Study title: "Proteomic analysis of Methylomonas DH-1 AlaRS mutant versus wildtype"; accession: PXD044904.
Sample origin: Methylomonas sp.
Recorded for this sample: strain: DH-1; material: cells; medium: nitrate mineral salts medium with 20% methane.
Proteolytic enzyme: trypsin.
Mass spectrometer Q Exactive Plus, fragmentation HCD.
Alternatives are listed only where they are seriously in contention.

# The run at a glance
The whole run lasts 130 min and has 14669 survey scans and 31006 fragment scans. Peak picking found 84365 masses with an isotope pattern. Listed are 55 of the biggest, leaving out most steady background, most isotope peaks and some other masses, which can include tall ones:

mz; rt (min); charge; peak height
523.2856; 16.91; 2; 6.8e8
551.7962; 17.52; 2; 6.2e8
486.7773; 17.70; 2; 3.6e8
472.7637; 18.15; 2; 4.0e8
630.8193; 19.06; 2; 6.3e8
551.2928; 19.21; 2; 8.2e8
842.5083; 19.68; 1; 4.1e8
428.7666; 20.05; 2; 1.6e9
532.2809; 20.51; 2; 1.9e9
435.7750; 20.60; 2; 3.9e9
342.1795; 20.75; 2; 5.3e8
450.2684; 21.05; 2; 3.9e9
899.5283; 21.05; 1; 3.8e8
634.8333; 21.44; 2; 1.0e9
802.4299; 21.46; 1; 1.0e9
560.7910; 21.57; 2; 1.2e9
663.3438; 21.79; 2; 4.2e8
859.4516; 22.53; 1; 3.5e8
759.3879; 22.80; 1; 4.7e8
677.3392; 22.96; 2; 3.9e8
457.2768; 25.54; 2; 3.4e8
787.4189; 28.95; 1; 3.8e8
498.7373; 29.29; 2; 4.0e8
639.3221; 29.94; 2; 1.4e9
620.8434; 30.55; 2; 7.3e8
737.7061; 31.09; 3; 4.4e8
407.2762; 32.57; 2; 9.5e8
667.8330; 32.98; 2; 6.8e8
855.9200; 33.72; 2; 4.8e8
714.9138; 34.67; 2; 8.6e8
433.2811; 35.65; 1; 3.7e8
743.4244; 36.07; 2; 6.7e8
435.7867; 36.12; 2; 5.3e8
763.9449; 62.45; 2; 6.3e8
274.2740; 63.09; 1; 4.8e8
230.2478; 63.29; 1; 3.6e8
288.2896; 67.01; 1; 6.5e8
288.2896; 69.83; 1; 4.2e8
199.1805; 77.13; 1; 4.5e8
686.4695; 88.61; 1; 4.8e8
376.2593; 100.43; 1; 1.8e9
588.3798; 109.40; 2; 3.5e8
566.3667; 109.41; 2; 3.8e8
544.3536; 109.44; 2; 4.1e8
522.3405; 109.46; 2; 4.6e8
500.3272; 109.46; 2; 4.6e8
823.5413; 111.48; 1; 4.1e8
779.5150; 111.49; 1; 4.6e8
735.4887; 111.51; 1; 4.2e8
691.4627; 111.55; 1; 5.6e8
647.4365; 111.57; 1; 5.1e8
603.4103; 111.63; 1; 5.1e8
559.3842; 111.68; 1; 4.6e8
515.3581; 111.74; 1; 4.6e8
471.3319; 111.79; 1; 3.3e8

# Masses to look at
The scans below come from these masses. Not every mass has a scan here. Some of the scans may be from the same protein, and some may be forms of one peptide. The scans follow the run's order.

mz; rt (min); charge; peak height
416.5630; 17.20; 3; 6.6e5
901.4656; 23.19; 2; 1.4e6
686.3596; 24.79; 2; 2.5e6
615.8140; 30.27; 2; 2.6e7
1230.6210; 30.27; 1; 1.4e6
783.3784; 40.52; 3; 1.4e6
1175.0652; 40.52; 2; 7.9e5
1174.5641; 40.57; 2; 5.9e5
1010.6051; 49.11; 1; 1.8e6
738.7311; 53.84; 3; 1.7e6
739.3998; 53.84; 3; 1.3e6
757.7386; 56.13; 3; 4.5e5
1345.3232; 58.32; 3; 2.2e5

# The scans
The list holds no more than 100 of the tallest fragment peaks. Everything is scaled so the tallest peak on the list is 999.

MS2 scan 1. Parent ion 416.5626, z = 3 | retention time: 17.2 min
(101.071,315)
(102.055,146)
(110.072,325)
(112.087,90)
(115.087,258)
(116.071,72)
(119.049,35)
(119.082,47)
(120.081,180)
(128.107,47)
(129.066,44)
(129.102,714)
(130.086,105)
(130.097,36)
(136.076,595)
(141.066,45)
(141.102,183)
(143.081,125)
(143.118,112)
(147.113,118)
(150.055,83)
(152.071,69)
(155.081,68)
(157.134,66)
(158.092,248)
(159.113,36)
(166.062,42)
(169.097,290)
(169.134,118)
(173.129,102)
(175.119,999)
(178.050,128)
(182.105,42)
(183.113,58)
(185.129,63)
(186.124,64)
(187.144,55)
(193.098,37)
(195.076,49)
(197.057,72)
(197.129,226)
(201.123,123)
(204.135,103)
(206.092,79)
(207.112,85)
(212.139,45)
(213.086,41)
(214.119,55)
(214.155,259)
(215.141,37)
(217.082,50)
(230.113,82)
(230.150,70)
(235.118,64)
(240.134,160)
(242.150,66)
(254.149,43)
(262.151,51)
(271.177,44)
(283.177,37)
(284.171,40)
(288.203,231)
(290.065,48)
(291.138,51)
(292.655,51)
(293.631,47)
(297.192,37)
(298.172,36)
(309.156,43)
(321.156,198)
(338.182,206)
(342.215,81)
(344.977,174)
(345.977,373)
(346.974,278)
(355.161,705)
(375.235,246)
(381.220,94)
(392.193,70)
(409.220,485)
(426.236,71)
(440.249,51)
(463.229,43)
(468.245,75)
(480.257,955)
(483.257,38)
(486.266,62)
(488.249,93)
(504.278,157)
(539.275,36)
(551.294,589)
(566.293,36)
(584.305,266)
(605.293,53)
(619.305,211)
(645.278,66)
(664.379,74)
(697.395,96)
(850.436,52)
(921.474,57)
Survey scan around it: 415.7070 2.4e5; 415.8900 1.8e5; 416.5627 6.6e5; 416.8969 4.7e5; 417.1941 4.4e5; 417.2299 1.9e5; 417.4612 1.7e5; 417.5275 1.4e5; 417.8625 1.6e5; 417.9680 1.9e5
Marked peaks: 175.119 (y1 +R), 338.182 (y2 +Y), 409.220 (y3 +A), 480.257 (y4 +A), 551.294 (y5 +A), 664.379 (y6 +I), 850.436 (y8 +AD), 921.474 (y9 +A), 230.150 (b2 +TK), 584.305 (b6), 292.655 (b6²⁺), 697.395 (b7 +I), 158.092 (y1-NH3), 321.156 (y2-NH3), 392.193 (y3-NH3), 463.229 (y4-NH3), 212.139 (b2-H2O), 566.293 (b6-H2O), 214.119 (int(AAA)), 240.134 (int(PAA)), 297.192 (int(KPA)), 355.161 (int(PAAD)), 468.245 (int(PAADI)), 112.087 (R-NH3 immonium), 136.076 (Y immonium)
Sequence: TKPAADIAAAYR
Conf.: 50%
Other contenders: TKPAADLAAAYR (confidence 50%)
The sequence fits with Ile and with Leu.
Protein: Pyridoxal phosphate homeostasis protein (A1332_02795, A0A177MB21, Methylomonas methanica)

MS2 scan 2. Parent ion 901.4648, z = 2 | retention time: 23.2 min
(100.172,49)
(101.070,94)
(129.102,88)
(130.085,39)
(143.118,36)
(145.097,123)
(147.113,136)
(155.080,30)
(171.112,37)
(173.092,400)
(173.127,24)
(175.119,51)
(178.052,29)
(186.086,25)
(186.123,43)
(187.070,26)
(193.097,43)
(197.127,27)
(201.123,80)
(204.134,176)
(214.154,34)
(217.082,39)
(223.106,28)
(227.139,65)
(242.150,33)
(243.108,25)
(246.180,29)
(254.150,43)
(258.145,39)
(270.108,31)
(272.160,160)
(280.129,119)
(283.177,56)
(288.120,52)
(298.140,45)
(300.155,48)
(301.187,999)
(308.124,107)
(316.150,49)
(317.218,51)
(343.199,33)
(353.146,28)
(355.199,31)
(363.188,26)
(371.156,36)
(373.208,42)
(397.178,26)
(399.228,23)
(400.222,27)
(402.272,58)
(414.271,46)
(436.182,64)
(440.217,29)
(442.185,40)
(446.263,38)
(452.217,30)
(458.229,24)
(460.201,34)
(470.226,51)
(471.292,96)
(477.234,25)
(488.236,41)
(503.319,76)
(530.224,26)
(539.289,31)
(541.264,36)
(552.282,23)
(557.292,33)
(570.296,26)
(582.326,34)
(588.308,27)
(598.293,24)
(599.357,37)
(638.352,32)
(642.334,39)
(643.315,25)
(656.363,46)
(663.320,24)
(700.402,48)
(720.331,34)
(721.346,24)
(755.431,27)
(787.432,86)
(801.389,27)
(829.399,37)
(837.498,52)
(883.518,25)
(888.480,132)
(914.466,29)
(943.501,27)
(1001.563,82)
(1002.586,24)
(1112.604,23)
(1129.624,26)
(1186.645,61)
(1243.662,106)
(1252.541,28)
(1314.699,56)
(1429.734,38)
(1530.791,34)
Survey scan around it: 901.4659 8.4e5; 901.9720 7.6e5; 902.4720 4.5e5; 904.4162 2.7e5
Marked peaks: 147.113 (y1 +K), 204.134 (y2 +G), 301.187 (y3 +P), 414.271 (y4 +L), 471.292 (y5 +G), 599.357 (y6 +Q), 700.402 (y7 +T), 787.432 (y8 +S), 888.480 (y9 +T), 1001.563 (y10 +L), 1129.624 (y11 +Q), 1186.645 (y12 +G), 1243.662 (y13 +G), 1314.699 (y14 +A), 1429.734 (y15 +D), 1530.791 (y16 +T), 173.092 (b2 +TA), 272.160 (b3 +V), 373.208 (b4 +T), 488.236 (b5 +D), 914.466 (b10), 129.102 (y1-H2O), 130.085 (y1-NH3), 186.123 (y2-H2O), 283.177 (y3-H2O), 582.326 (y6-NH3), 1112.604 (y11-NH3), 155.080 (b2-H2O), 254.150 (b3-H2O), 355.199 (b4-H2O), 470.226 (b5-H2O), 541.264 (b6-H2O), 145.097 (a2), 143.118 (int(AV-CO)), 171.112 (int(AV)), 173.127 (int(VT-CO)), 186.086 (int(GQ)), 187.070 (int(DA)), 201.123 (int(VT)), 214.154 (int(QL-CO)), 217.082 (int(TD)), 242.150 (int(QL)), 243.108 (int(GGQ)), 270.108 (int(TDA-H2O)), 288.120 (int(TDA)), 298.140 (int(VTD-H2O)), 316.150 (int(VTD)), 343.199 (int(QLT)), 400.222 (int(GQLT)), 101.070 (Q immonium)
Sequence: TAVTDAGGQLTSTQGLPGK
Conf.: 99%
Protein: General secretion pathway protein GspM (A1507_22120, A0A177MVU5, Methylomonas koyamae)

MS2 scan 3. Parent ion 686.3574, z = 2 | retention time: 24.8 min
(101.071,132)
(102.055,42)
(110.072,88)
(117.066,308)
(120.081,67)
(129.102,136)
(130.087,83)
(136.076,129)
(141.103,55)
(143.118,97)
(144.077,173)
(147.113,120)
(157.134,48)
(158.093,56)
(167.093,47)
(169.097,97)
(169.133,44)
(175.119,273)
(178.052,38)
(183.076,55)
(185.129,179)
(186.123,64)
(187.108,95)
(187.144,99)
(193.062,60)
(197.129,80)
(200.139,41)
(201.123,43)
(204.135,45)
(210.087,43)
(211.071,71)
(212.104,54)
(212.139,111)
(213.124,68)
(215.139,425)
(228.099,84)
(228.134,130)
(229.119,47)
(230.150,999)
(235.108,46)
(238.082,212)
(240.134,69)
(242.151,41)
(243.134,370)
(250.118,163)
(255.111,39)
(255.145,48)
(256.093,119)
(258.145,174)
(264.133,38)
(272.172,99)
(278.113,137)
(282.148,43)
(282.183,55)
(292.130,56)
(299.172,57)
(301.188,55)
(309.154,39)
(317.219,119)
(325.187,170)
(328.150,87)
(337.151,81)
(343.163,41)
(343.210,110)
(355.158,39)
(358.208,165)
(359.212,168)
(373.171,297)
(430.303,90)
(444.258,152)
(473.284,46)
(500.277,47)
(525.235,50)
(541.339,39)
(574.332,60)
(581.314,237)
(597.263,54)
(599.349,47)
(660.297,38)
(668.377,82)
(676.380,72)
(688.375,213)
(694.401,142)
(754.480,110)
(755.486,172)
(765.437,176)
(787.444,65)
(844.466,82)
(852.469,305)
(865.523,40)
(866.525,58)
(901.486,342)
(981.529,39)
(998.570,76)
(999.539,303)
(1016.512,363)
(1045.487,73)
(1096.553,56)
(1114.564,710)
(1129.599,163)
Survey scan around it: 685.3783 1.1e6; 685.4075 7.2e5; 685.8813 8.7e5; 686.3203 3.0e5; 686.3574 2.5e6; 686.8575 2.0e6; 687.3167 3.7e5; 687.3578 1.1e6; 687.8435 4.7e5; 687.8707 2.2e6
Marked peaks: 175.119 (y1 +R), 473.284 (y4 +ANI), 574.332 (y5 +T), 688.375 (y6 +N), 787.444 (y7 +V), 844.466 (y8 +G), 901.486 (y9 +G), 1016.512 (y10 +D), 1129.599 (y11 +I), 243.134 (b2 +LE), 158.093 (y1-NH3), 215.139 (a2), 102.055 (E immonium)
Sequence: LEIDGGVNTANIR
Conf.: 90%
Protein: Ribulose-phosphate 3-epimerase (rpe, A0A177NMI6, Methylomonas koyamae)

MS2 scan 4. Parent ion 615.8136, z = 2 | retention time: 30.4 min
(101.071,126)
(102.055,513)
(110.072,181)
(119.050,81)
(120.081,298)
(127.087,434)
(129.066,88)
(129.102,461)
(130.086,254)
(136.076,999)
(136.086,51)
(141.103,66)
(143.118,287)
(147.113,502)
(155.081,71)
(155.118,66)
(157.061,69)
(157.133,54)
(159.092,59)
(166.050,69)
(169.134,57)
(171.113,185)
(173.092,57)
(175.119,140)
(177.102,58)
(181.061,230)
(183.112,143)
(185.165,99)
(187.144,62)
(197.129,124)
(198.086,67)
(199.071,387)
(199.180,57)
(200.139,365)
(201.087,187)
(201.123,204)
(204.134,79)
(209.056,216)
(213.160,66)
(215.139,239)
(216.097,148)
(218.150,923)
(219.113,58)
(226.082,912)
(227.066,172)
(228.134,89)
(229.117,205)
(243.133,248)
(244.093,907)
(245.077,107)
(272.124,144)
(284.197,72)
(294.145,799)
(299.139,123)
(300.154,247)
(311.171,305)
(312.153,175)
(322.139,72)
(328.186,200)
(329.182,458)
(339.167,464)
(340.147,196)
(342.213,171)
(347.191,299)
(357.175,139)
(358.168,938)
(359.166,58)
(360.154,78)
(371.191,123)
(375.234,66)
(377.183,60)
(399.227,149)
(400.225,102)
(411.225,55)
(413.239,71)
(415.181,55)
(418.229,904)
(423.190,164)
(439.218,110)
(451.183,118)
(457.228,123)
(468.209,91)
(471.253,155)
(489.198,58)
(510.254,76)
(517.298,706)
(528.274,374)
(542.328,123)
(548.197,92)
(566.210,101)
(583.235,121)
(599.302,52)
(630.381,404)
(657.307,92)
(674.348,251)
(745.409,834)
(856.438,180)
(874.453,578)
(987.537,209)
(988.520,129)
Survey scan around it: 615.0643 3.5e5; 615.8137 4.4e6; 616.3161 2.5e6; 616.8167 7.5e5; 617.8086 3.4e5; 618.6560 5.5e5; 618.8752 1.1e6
Marked peaks: 147.113 (y1 +K), 218.150 (y2 +A), 347.191 (y3 +E), 418.229 (y4 +A), 517.298 (y5 +V), 630.381 (y6 +I), 745.409 (y7 +D), 874.453 (y8 +E), 987.537 (y9 +L), 244.093 (b2 +EN), 357.175 (b3 +L), 129.102 (y1-H2O), 130.086 (y1-NH3), 200.139 (y2-H2O), 201.123 (y2-NH3), 856.438 (y8-H2O), 226.082 (b2-H2O), 227.066 (b2-NH3), 339.167 (b3-H2O), 340.147 (b3-NH3), 468.209 (b4-H2O), 583.235 (b5-H2O), 102.055 (a1), 216.097 (a2), 329.182 (a3), 143.118 (int(VA-CO)), 171.113 (int(VA)), 173.092 (int(AE-CO)), 185.165 (int(IV-CO)), 201.087 (int(AE)), 213.160 (int(IV)), 215.139 (int(LE-CO)), 228.134 (int(NL)), 229.117 (int(DI)), 243.133 (int(LE)), 245.077 (int(ED)), 272.124 (int(AEA)), 284.197 (int(IVA)), 300.154 (int(VAE)), 328.186 (int(DIV)), 371.191 (int(VAEA)), 399.227 (int(DIVA)), 413.239 (int(IVAE)), 457.228 (int(EDIV))
Sequence: ENLEDIVAEAK
Conf.: 99%
Protein: Uncharacterized protein (A1332_16770, A0A177MHW1, Methylomonas methanica)

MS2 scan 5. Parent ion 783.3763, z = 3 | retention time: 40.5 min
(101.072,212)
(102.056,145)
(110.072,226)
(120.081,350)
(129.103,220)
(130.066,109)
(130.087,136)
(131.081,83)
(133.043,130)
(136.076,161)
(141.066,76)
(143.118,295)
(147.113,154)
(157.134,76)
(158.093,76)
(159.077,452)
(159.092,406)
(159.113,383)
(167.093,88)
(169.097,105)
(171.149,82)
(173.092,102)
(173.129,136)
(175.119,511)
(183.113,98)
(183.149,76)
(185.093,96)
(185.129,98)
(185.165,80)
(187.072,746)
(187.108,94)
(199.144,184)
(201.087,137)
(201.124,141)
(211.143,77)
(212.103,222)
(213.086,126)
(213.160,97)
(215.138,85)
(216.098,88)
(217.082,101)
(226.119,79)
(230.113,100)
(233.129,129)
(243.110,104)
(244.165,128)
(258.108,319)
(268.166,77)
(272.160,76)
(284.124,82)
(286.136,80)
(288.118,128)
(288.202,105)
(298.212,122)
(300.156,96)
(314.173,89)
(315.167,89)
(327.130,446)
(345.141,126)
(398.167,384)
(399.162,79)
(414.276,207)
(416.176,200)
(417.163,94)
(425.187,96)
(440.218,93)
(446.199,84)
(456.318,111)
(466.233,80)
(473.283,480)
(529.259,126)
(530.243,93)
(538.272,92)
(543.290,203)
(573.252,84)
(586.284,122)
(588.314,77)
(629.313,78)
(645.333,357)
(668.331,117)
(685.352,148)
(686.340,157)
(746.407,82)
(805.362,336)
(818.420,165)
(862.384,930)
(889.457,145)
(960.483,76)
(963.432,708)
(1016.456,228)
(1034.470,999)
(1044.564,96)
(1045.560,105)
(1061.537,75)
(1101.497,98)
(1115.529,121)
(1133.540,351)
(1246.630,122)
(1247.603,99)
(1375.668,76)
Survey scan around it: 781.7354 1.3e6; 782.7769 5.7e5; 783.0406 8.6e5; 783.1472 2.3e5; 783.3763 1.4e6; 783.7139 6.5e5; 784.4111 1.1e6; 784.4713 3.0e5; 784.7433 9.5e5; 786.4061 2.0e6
Marked peaks: 175.119 (y1 +R), 288.202 (y2 +I), 473.283 (y4 +NA), 588.314 (y5 +D), 645.333 (y6 +G), 805.362 (y7 +C(+57.02)), 862.384 (y8 +G), 963.432 (y9 +T), 1034.470 (y10 +A), 1133.540 (y11 +V), 1246.630 (y12 +L), 1375.668 (y13 +E), 187.072 (b2 +DA), 258.108 (b3 +A), 345.141 (b4 +S), 416.176 (b5 +A), 529.259 (b6 +L), 586.284 (b7 +G), 685.352 (b8 +V), 1101.497 (b12), 158.093 (y1-NH3), 1016.456 (y10-H2O), 1115.529 (y11-H2O), 327.130 (b4-H2O), 398.167 (b5-H2O), 159.077 (a2), 230.113 (a3), 157.134 (int(AL-CO)), 159.113 (int(VS-CO)), 169.097 (int(VS-H2O)), 173.092 (int(AT)), 185.129 (int(AL)), 185.165 (int(LV-CO)), 187.108 (int(VS)), 201.087 (int(EA)), 213.160 (int(LV)), 217.082 (int(SE)), 272.160 (int(SAL)), 288.118 (int(SEA)), 314.173 (int(AEL)), 417.163 (int(SEAE)), 102.056 (E immonium), 133.043 (C(cam) immonium)
Sequence: DAASALGVSEAELVATGC(+57.02)GDNAIR at M+1
Conf.: 99%
Protein: Haemin-degrading HemS/ChuX domain-containing protein (A1356_06780, A0AA91DER6, Methylomonas koyamae)

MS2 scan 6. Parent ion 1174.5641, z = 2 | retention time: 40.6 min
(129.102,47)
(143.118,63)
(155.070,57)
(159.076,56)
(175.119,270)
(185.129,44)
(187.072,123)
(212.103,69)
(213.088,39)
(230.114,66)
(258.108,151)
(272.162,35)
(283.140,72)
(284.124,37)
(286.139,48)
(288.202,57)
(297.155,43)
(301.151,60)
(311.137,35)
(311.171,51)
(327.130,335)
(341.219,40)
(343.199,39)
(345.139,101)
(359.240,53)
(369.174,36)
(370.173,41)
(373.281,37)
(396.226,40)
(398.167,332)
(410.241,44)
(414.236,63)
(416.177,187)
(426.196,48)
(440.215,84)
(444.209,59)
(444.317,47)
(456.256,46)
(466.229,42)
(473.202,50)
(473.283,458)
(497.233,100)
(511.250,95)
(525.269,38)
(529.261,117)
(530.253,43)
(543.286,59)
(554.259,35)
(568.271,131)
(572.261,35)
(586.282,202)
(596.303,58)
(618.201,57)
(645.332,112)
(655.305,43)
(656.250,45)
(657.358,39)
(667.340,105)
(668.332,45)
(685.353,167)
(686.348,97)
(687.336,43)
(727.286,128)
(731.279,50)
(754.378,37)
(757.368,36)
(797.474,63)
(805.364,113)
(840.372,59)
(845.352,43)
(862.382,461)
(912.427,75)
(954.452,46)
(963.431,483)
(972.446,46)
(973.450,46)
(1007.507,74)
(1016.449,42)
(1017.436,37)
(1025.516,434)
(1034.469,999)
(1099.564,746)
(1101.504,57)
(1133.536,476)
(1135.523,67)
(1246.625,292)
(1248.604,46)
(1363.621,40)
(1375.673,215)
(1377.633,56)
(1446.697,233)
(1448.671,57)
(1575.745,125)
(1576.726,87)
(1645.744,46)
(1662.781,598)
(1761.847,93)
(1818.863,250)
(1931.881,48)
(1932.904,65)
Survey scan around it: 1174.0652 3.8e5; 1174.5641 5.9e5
Marked peaks: 175.119 (y1 +R), 288.202 (y2 +I), 359.240 (y3 +A), 473.283 (y4 +N), 645.332 (y6 +GD), 805.364 (y7 +C(+57.02)), 862.382 (y8 +G), 963.431 (y9 +T), 1034.469 (y10 +A), 1133.536 (y11 +V), 1246.625 (y12 +L), 1375.673 (y13 +E), 1446.697 (y14 +A), 1575.745 (y15 +E), 1662.781 (y16 +S), 1761.847 (y17 +V), 1818.863 (y18 +G), 187.072 (b2 +DA), 258.108 (b3 +A), 345.139 (b4 +S), 416.177 (b5 +A), 529.261 (b6 +L), 586.282 (b7 +G), 685.353 (b8 +V), 1101.504 (b12), 456.256 (y4-NH3), 845.352 (y8-NH3), 1016.449 (y10-H2O), 1017.436 (y10-NH3), 1645.744 (y16-NH3), 327.130 (b4-H2O), 398.167 (b5-H2O), 511.250 (b6-H2O), 568.271 (b7-H2O), 667.340 (b8-H2O), 754.378 (b9-H2O), 954.452 (b11-H2O), 159.076 (a2), 230.114 (a3), 657.358 (a8), 185.129 (int(AL)), 272.162 (int(SAL)), 301.151 (int(AASA)), 341.219 (int(ALGV)), 343.199 (int(ASAL))
Sequence: DAASALGVSEAELVATGC(+57.02)GDNAIR at M+1
Conf.: 99%
Protein: Haemin-degrading HemS/ChuX domain-containing protein (A1356_06780, A0AA91DER6, Methylomonas koyamae)

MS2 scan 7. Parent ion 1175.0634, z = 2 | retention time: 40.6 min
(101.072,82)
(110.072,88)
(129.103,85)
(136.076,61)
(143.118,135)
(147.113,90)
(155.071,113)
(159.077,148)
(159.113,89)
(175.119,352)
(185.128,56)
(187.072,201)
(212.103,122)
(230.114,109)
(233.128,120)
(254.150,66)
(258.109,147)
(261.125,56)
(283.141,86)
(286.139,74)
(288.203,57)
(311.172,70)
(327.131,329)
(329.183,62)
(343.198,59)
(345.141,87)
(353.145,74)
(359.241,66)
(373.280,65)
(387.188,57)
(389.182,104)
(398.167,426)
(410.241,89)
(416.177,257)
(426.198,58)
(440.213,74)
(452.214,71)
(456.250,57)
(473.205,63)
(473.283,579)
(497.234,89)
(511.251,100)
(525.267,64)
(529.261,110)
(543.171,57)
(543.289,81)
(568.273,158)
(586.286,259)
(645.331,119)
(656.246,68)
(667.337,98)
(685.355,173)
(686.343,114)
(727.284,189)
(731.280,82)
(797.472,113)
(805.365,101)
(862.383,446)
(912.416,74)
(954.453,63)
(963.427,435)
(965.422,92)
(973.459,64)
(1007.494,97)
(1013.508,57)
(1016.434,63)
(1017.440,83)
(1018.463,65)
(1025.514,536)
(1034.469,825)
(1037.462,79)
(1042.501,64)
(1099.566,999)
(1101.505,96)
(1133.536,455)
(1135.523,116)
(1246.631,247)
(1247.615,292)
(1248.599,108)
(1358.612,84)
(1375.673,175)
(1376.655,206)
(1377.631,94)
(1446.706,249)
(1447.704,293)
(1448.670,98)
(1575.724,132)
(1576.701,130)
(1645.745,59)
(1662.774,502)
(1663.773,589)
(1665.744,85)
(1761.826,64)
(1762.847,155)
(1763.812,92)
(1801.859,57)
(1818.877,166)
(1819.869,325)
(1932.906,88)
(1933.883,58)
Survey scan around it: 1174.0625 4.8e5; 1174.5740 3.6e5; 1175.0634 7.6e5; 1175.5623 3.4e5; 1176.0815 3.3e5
Marked peaks: 175.119 (y1 +R), 288.203 (y2 +I), 359.241 (y3 +A), 473.283 (y4 +N), 645.331 (y6 +GD), 805.365 (y7 +C(+57.02)), 862.383 (y8 +G), 963.427 (y9 +T), 1034.469 (y10 +A), 1133.536 (y11 +V), 1246.631 (y12 +L), 1375.673 (y13 +E), 1446.706 (y14 +A), 1575.724 (y15 +E), 1662.774 (y16 +S), 1761.826 (y17 +V), 1818.877 (y18 +G), 187.072 (b2 +DA), 258.109 (b3 +A), 345.141 (b4 +S), 416.177 (b5 +A), 529.261 (b6 +L), 586.286 (b7 +G), 685.355 (b8 +V), 1101.505 (b12), 456.250 (y4-NH3), 1017.440 (y10-NH3), 1645.745 (y16-NH3), 1801.859 (y18-NH3), 327.131 (b4-H2O), 398.167 (b5-H2O), 511.251 (b6-H2O), 568.273 (b7-H2O), 667.337 (b8-H2O), 954.453 (b11-H2O), 159.077 (a2), 230.114 (a3), 185.128 (int(AL)), 329.183 (int(SALG)), 343.198 (int(ASAL)), 387.188 (int(VSEA)), 1447.704 (y14 iso1), 1663.773 (y16 iso1), 1819.869 (y18 iso1)
Sequence: DAASALGVSEAELVATGC(+57.02)GDNAIR at M+2
Conf.: 99%
Protein: Haemin-degrading HemS/ChuX domain-containing protein (A1356_06780, A0AA91DER6, Methylomonas koyamae)

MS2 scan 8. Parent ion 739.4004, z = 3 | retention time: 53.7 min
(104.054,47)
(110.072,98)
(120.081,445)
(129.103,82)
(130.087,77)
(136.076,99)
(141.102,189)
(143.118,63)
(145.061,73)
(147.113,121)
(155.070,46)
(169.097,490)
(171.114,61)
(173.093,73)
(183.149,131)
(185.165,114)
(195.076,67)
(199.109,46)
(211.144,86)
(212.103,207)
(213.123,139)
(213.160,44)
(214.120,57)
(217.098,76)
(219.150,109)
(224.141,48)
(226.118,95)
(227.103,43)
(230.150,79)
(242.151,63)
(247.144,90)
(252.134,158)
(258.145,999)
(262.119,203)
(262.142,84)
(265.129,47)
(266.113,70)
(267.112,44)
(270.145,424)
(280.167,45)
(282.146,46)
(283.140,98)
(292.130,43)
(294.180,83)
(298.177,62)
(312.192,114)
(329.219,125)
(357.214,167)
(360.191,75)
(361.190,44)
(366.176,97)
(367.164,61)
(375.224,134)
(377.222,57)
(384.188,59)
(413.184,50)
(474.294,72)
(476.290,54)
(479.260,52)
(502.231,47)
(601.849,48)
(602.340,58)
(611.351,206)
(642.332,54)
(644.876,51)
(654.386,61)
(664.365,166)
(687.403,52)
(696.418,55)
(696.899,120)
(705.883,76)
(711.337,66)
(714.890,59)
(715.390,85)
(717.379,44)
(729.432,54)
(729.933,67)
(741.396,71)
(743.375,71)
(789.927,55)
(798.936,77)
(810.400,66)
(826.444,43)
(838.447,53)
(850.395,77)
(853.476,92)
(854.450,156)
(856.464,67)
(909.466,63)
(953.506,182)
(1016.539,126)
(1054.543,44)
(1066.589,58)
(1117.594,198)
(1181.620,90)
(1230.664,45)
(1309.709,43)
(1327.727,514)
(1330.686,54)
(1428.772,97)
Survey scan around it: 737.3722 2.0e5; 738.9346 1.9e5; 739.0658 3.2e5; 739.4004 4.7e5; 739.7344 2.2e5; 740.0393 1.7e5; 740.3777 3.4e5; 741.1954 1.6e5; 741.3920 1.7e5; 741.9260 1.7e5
Marked peaks: 147.113 (y1 +K), 262.142 (y2 +D), 375.224 (y3 +L), 474.294 (y4 +V), 611.351 (y5 +H), 853.476 (y7 +LE), 1016.539 (y8 +Y), 1117.594 (y9 +T), 1230.664 (y10 +L), 1327.727 (y11 +P), 664.365 (y11²⁺), 1428.772 (y12 +T), 714.890 (y12²⁺), 798.936 (y14²⁺ +PA), 145.061 (b2 +SG), 258.145 (b3 +L), 357.214 (b4 +V), 129.103 (y1-H2O), 130.087 (y1-NH3), 1309.709 (y11-H2O), 705.883 (y12-H2O²⁺), 741.396 (y13-H2O²⁺), 789.927 (y14-H2O²⁺), 1181.620 (b12-NH3), 230.150 (a3), 329.219 (a4), 141.102 (int(PA-CO)), 143.118 (int(GL-CO)), 169.097 (int(PA)), 171.114 (int(GL)), 173.093 (int(AT)), 183.149 (int(PL-CO)), 185.165 (int(LV-CO)), 199.109 (int(TP)), 211.144 (int(PL)), 212.103 (int(NP)), 213.160 (int(LV)), 219.150 (int(VF-CO)), 247.144 (int(VF)), 252.134 (int(PAT-H2O)), 262.119 (int(FN)), 270.145 (int(PAT)), 283.140 (int(NPA)), 294.180 (int(TPL-H2O)), 312.192 (int(TPL)), 361.190 (int(VFN)), 366.176 (int(EHV)), 384.188 (int(NPAT)), 479.260 (int(LEHV)), 717.379 (int(PLTYLE)), 110.072 (H immonium), 120.081 (F immonium), 136.076 (Y immonium), 715.390 (y12²⁺ iso1)
Sequence: SGLVFNPATPLTYLEHVLDK at M+2
Conf.: 98%
Protein: Ribulose-phosphate 3-epimerase (rpe, A0A177NMI6, Methylomonas koyamae)

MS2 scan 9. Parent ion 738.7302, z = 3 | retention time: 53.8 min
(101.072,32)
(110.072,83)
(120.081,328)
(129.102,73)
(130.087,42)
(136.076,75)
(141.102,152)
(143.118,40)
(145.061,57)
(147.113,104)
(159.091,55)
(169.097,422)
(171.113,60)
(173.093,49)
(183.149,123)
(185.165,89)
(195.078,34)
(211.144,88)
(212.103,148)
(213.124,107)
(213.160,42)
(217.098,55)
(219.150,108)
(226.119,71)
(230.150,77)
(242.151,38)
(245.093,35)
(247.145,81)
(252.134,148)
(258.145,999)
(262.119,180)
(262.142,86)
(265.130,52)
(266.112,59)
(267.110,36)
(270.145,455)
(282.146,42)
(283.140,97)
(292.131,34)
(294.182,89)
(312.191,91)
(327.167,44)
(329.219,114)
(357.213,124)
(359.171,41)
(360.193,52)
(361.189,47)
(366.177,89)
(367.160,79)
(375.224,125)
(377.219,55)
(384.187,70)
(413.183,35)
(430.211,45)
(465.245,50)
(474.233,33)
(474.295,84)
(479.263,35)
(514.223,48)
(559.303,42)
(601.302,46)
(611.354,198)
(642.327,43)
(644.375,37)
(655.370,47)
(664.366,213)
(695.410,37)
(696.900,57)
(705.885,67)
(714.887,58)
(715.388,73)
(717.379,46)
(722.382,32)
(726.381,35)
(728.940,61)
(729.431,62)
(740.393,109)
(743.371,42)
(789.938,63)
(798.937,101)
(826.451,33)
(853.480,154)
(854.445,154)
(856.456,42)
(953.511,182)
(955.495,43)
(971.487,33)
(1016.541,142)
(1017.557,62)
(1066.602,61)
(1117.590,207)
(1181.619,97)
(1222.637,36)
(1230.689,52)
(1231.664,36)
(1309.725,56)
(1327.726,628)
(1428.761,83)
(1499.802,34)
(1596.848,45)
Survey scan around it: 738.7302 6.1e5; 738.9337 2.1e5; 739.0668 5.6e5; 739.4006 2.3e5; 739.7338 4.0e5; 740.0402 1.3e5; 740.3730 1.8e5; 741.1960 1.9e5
Marked peaks: 147.113 (y1 +K), 262.142 (y2 +D), 375.224 (y3 +L), 474.295 (y4 +V), 611.354 (y5 +H), 740.393 (y6 +E), 853.480 (y7 +L), 1016.541 (y8 +Y), 1117.590 (y9 +T), 559.303 (y9²⁺), 1230.689 (y10 +L), 1327.726 (y11 +P), 664.366 (y11²⁺), 1428.761 (y12 +T), 714.887 (y12²⁺), 1499.802 (y13 +A), 1596.848 (y14 +P), 798.937 (y14²⁺), 145.061 (b2 +SG), 258.145 (b3 +L), 357.213 (b4 +V), 129.102 (y1-H2O), 130.087 (y1-NH3), 722.382 (y6-H2O), 1309.725 (y11-H2O), 655.370 (y11-H2O²⁺), 705.885 (y12-H2O²⁺), 789.938 (y14-H2O²⁺), 601.302 (b6-NH3), 1181.619 (b12-NH3), 230.150 (a3), 329.219 (a4), 141.102 (int(PA-CO)), 143.118 (int(GL-CO)), 169.097 (int(PA)), 171.113 (int(GL)), 173.093 (int(AT)), 183.149 (int(PL-CO)), 185.165 (int(LV-CO)), 211.144 (int(PL)), 212.103 (int(NP)), 213.160 (int(LV)), 219.150 (int(VF-CO)), 247.145 (int(VF)), 252.134 (int(PAT-H2O)), 262.119 (int(FN)), 267.110 (int(EH)), 270.145 (int(PAT)), 283.140 (int(NPA)), 294.182 (int(TPL-H2O)), 312.191 (int(TPL)), 359.171 (int(FNP)), 361.189 (int(VFN)), 366.177 (int(EHV)), 384.187 (int(NPAT)), 430.211 (int(FNPA)), 465.245 (int(HVLD)), 479.263 (int(LEHV)), 717.379 (int(PLTYLE)), 110.072 (H immonium), 120.081 (F immonium), 136.076 (Y immonium), 715.388 (y12²⁺ iso1)
Sequence: SGLVFNPATPLTYLEHVLDK
Conf.: 99%
Protein: Ribulose-phosphate 3-epimerase (rpe, A0A177NMI6, Methylomonas koyamae)

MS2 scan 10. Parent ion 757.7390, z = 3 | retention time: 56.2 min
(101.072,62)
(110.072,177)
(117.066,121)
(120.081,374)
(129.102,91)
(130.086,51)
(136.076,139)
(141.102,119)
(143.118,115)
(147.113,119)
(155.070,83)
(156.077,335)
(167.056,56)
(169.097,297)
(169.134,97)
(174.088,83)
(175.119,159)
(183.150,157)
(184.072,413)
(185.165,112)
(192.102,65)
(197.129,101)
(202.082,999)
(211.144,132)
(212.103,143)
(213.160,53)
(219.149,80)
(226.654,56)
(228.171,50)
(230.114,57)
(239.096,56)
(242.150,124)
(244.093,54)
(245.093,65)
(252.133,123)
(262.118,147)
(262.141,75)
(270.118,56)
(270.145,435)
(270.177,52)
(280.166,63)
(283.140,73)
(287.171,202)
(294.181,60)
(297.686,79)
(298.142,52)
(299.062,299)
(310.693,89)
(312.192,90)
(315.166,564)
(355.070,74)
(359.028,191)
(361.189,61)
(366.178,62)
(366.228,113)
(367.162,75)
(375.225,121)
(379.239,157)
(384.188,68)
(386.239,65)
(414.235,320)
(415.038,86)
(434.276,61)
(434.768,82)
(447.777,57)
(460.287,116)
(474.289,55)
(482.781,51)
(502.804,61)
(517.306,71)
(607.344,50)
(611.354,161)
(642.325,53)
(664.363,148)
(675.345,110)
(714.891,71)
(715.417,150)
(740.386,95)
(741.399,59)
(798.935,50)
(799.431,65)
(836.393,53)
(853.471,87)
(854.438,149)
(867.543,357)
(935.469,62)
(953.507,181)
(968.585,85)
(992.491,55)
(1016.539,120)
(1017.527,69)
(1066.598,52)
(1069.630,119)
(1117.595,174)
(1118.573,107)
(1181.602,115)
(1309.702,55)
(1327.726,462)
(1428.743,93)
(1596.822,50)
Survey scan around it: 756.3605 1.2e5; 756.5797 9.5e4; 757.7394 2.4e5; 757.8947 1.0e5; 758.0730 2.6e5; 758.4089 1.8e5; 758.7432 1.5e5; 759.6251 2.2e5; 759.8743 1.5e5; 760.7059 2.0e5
Relative to scan 9, this peptide measures about 57.03 Da heavier. Shared peaks include scan 9's y6, y7, y8, y9, y11, y11²⁺, y12²⁺ and y14²⁺. Moved by the same mass: that scan's b2 to 202.082, b3 to 315.166, b4 to 414.235.
Marked peaks: 147.113 (y1 +K), 262.141 (y2 +D), 375.225 (y3 +L), 474.289 (y4 +V), 611.354 (y5 +H), 740.386 (y6 +E), 853.471 (y7 +L), 1016.539 (y8 +Y), 1117.595 (y9 +T), 1327.726 (y11 +PL), 664.363 (y11²⁺), 714.891 (y12²⁺ +T), 798.935 (y14²⁺ +PA), 202.082 (b2 +(+57.02)-SG), 315.166 (b3 +L), 414.235 (b4 +V), 675.345 (b6 +FN), 129.102 (y1-H2O), 130.086 (y1-NH3), 1309.702 (y11-H2O), 741.399 (y13-H2O²⁺), 184.072 (b2-H2O), 117.066 (a1), 174.088 (a2), 287.171 (a3), 386.239 (a4), 141.102 (int(PA-CO)), 169.097 (int(PA)), 183.150 (int(PL-CO)), 185.165 (int(LV-CO)), 211.144 (int(PL)), 212.103 (int(NP)), 213.160 (int(LV)), 252.133 (int(PAT-H2O)), 262.118 (int(FN)), 270.145 (int(PAT)), 283.140 (int(NPA)), 294.181 (int(TPL-H2O)), 312.192 (int(TPL)), 361.189 (int(VFN)), 366.178 (int(EHV)), 384.188 (int(NPAT)), 110.072 (H immonium), 120.081 (F immonium), 136.076 (Y immonium), 799.431 (y14²⁺ iso1)
Sequence: (+57.02)-SGLVFNPATPLTYLEHVLDK
Conf.: 75%
Other contenders: another sequence or form (confidence 25%)
Protein: Ribulose-phosphate 3-epimerase (rpe, A0A177NMI6, Methylomonas koyamae), if the peptide is right

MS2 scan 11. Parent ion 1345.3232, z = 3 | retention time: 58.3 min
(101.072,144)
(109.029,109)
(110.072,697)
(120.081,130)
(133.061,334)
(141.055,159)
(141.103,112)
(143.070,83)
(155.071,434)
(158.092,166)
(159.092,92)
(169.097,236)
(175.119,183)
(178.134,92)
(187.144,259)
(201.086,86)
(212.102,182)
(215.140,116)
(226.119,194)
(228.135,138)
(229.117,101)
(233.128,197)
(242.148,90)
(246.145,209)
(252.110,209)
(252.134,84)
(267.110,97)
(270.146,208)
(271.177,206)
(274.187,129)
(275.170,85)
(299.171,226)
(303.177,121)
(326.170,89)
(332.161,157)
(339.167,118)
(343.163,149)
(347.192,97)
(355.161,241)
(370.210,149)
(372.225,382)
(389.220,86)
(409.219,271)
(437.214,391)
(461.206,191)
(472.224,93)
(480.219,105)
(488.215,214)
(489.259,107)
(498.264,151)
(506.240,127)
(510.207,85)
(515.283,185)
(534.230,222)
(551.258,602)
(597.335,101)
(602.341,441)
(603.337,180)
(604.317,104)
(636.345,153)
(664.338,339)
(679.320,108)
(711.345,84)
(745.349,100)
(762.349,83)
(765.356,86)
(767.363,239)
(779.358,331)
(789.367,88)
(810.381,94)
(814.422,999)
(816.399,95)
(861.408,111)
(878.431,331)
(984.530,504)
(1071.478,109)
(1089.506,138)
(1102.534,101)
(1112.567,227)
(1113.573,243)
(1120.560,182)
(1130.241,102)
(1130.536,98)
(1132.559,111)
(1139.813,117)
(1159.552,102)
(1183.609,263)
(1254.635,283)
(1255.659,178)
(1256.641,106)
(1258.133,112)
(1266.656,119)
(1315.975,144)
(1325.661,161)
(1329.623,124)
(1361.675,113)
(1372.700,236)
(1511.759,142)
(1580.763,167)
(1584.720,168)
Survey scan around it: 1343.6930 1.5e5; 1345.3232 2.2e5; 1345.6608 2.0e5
Marked peaks: 175.119 (y1 +R), 303.177 (y2 +Q), 489.259 (y3 +W), 602.341 (y4 +L), 814.422 (y6 +PD), 984.530 (y8 +GL), 1112.567 (y9 +Q), 1183.609 (y10 +A), 1254.635 (y11 +A), 1511.759 (y13 +WA), 1089.506 (b11), 158.092 (y1-NH3), 472.224 (y3-NH3), 878.431 (y15-H2O²⁺), 226.119 (int(PAG)), 299.171 (int(QGL)), 326.170 (int(DIP)), 332.161 (int(PYA)), 355.161 (int(EPAG)), 370.210 (int(AQGL)), 461.206 (int(PYAE)), 488.215 (int(PAGFD)), 101.072 (Q immonium), 120.081 (F immonium), 159.092 (W immonium), 1113.573 (y9 iso1)
Sequence: LAEAFAAADQTPSADIPYAEPAGFDWAAAQGLPDLWQR at M+3
Conf.: 85%
Other contenders: another sequence or form (confidence 15%)
Protein: Haemin-degrading HemS/ChuX domain-containing protein (A1356_06780, A0AA91DER6, Methylomonas koyamae)

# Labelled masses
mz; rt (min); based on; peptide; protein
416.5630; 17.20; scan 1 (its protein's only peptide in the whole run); TKPAADIAAAYR (I or L uncertain); Pyridoxal phosphate homeostasis protein (A0A177MB21) (rests on one peptide)
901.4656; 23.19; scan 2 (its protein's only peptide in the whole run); TAVTDAGGQLTSTQGLPGK; General secretion pathway protein GspM (A0A177MVU5) (rests on one peptide)
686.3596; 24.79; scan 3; LEIDGGVNTANIR; rpe
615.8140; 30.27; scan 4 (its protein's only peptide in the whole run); ENLEDIVAEAK; Uncharacterized protein (A0A177MHW1) (rests on one peptide)
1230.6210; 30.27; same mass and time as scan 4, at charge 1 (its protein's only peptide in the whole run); ENLEDIVAEAK; Uncharacterized protein (A0A177MHW1) (rests on one peptide)
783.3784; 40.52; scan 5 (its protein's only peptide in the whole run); DAASALGVSEAELVATGC(+57.02)GDNAIR at M+1; Haemin-degrading HemS/ChuX domain-containing protein (A0AA91DER6) (rests on one peptide)
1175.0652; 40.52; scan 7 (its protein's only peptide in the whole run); DAASALGVSEAELVATGC(+57.02)GDNAIR at M+2; Haemin-degrading HemS/ChuX domain-containing protein (A0AA91DER6) (rests on one peptide)
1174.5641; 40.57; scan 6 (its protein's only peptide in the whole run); DAASALGVSEAELVATGC(+57.02)GDNAIR at M+1; Haemin-degrading HemS/ChuX domain-containing protein (A0AA91DER6) (rests on one peptide)
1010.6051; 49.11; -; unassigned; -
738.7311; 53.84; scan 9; SGLVFNPATPLTYLEHVLDK; rpe
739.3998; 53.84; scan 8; SGLVFNPATPLTYLEHVLDK at M+2; rpe
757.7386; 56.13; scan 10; (+57.02)-SGLVFNPATPLTYLEHVLDK (uncertain); rpe, if the peptide is right
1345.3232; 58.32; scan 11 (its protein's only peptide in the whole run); LAEAFAAADQTPSADIPYAEPAGFDWAAAQGLPDLWQR at M+3; Haemin-degrading HemS/ChuX domain-containing protein (A0AA91DER6) (rests on one peptide)

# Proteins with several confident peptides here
- Scans 3, 8 and 9: 2 peptides of Ribulose-phosphate 3-epimerase (rpe, A0A177NMI6, Methylomonas koyamae). These scans cover residues 113-132 and 174-186 of its 223 residues. Scan 10 may belong here too.
- Scans 5, 6, 7 and 11: 2 peptides of Haemin-degrading HemS/ChuX domain-containing protein (A1356_06780, A0AA91DER6, Methylomonas koyamae). These scans cover residues 35-58 and 164-201 of its 338 residues.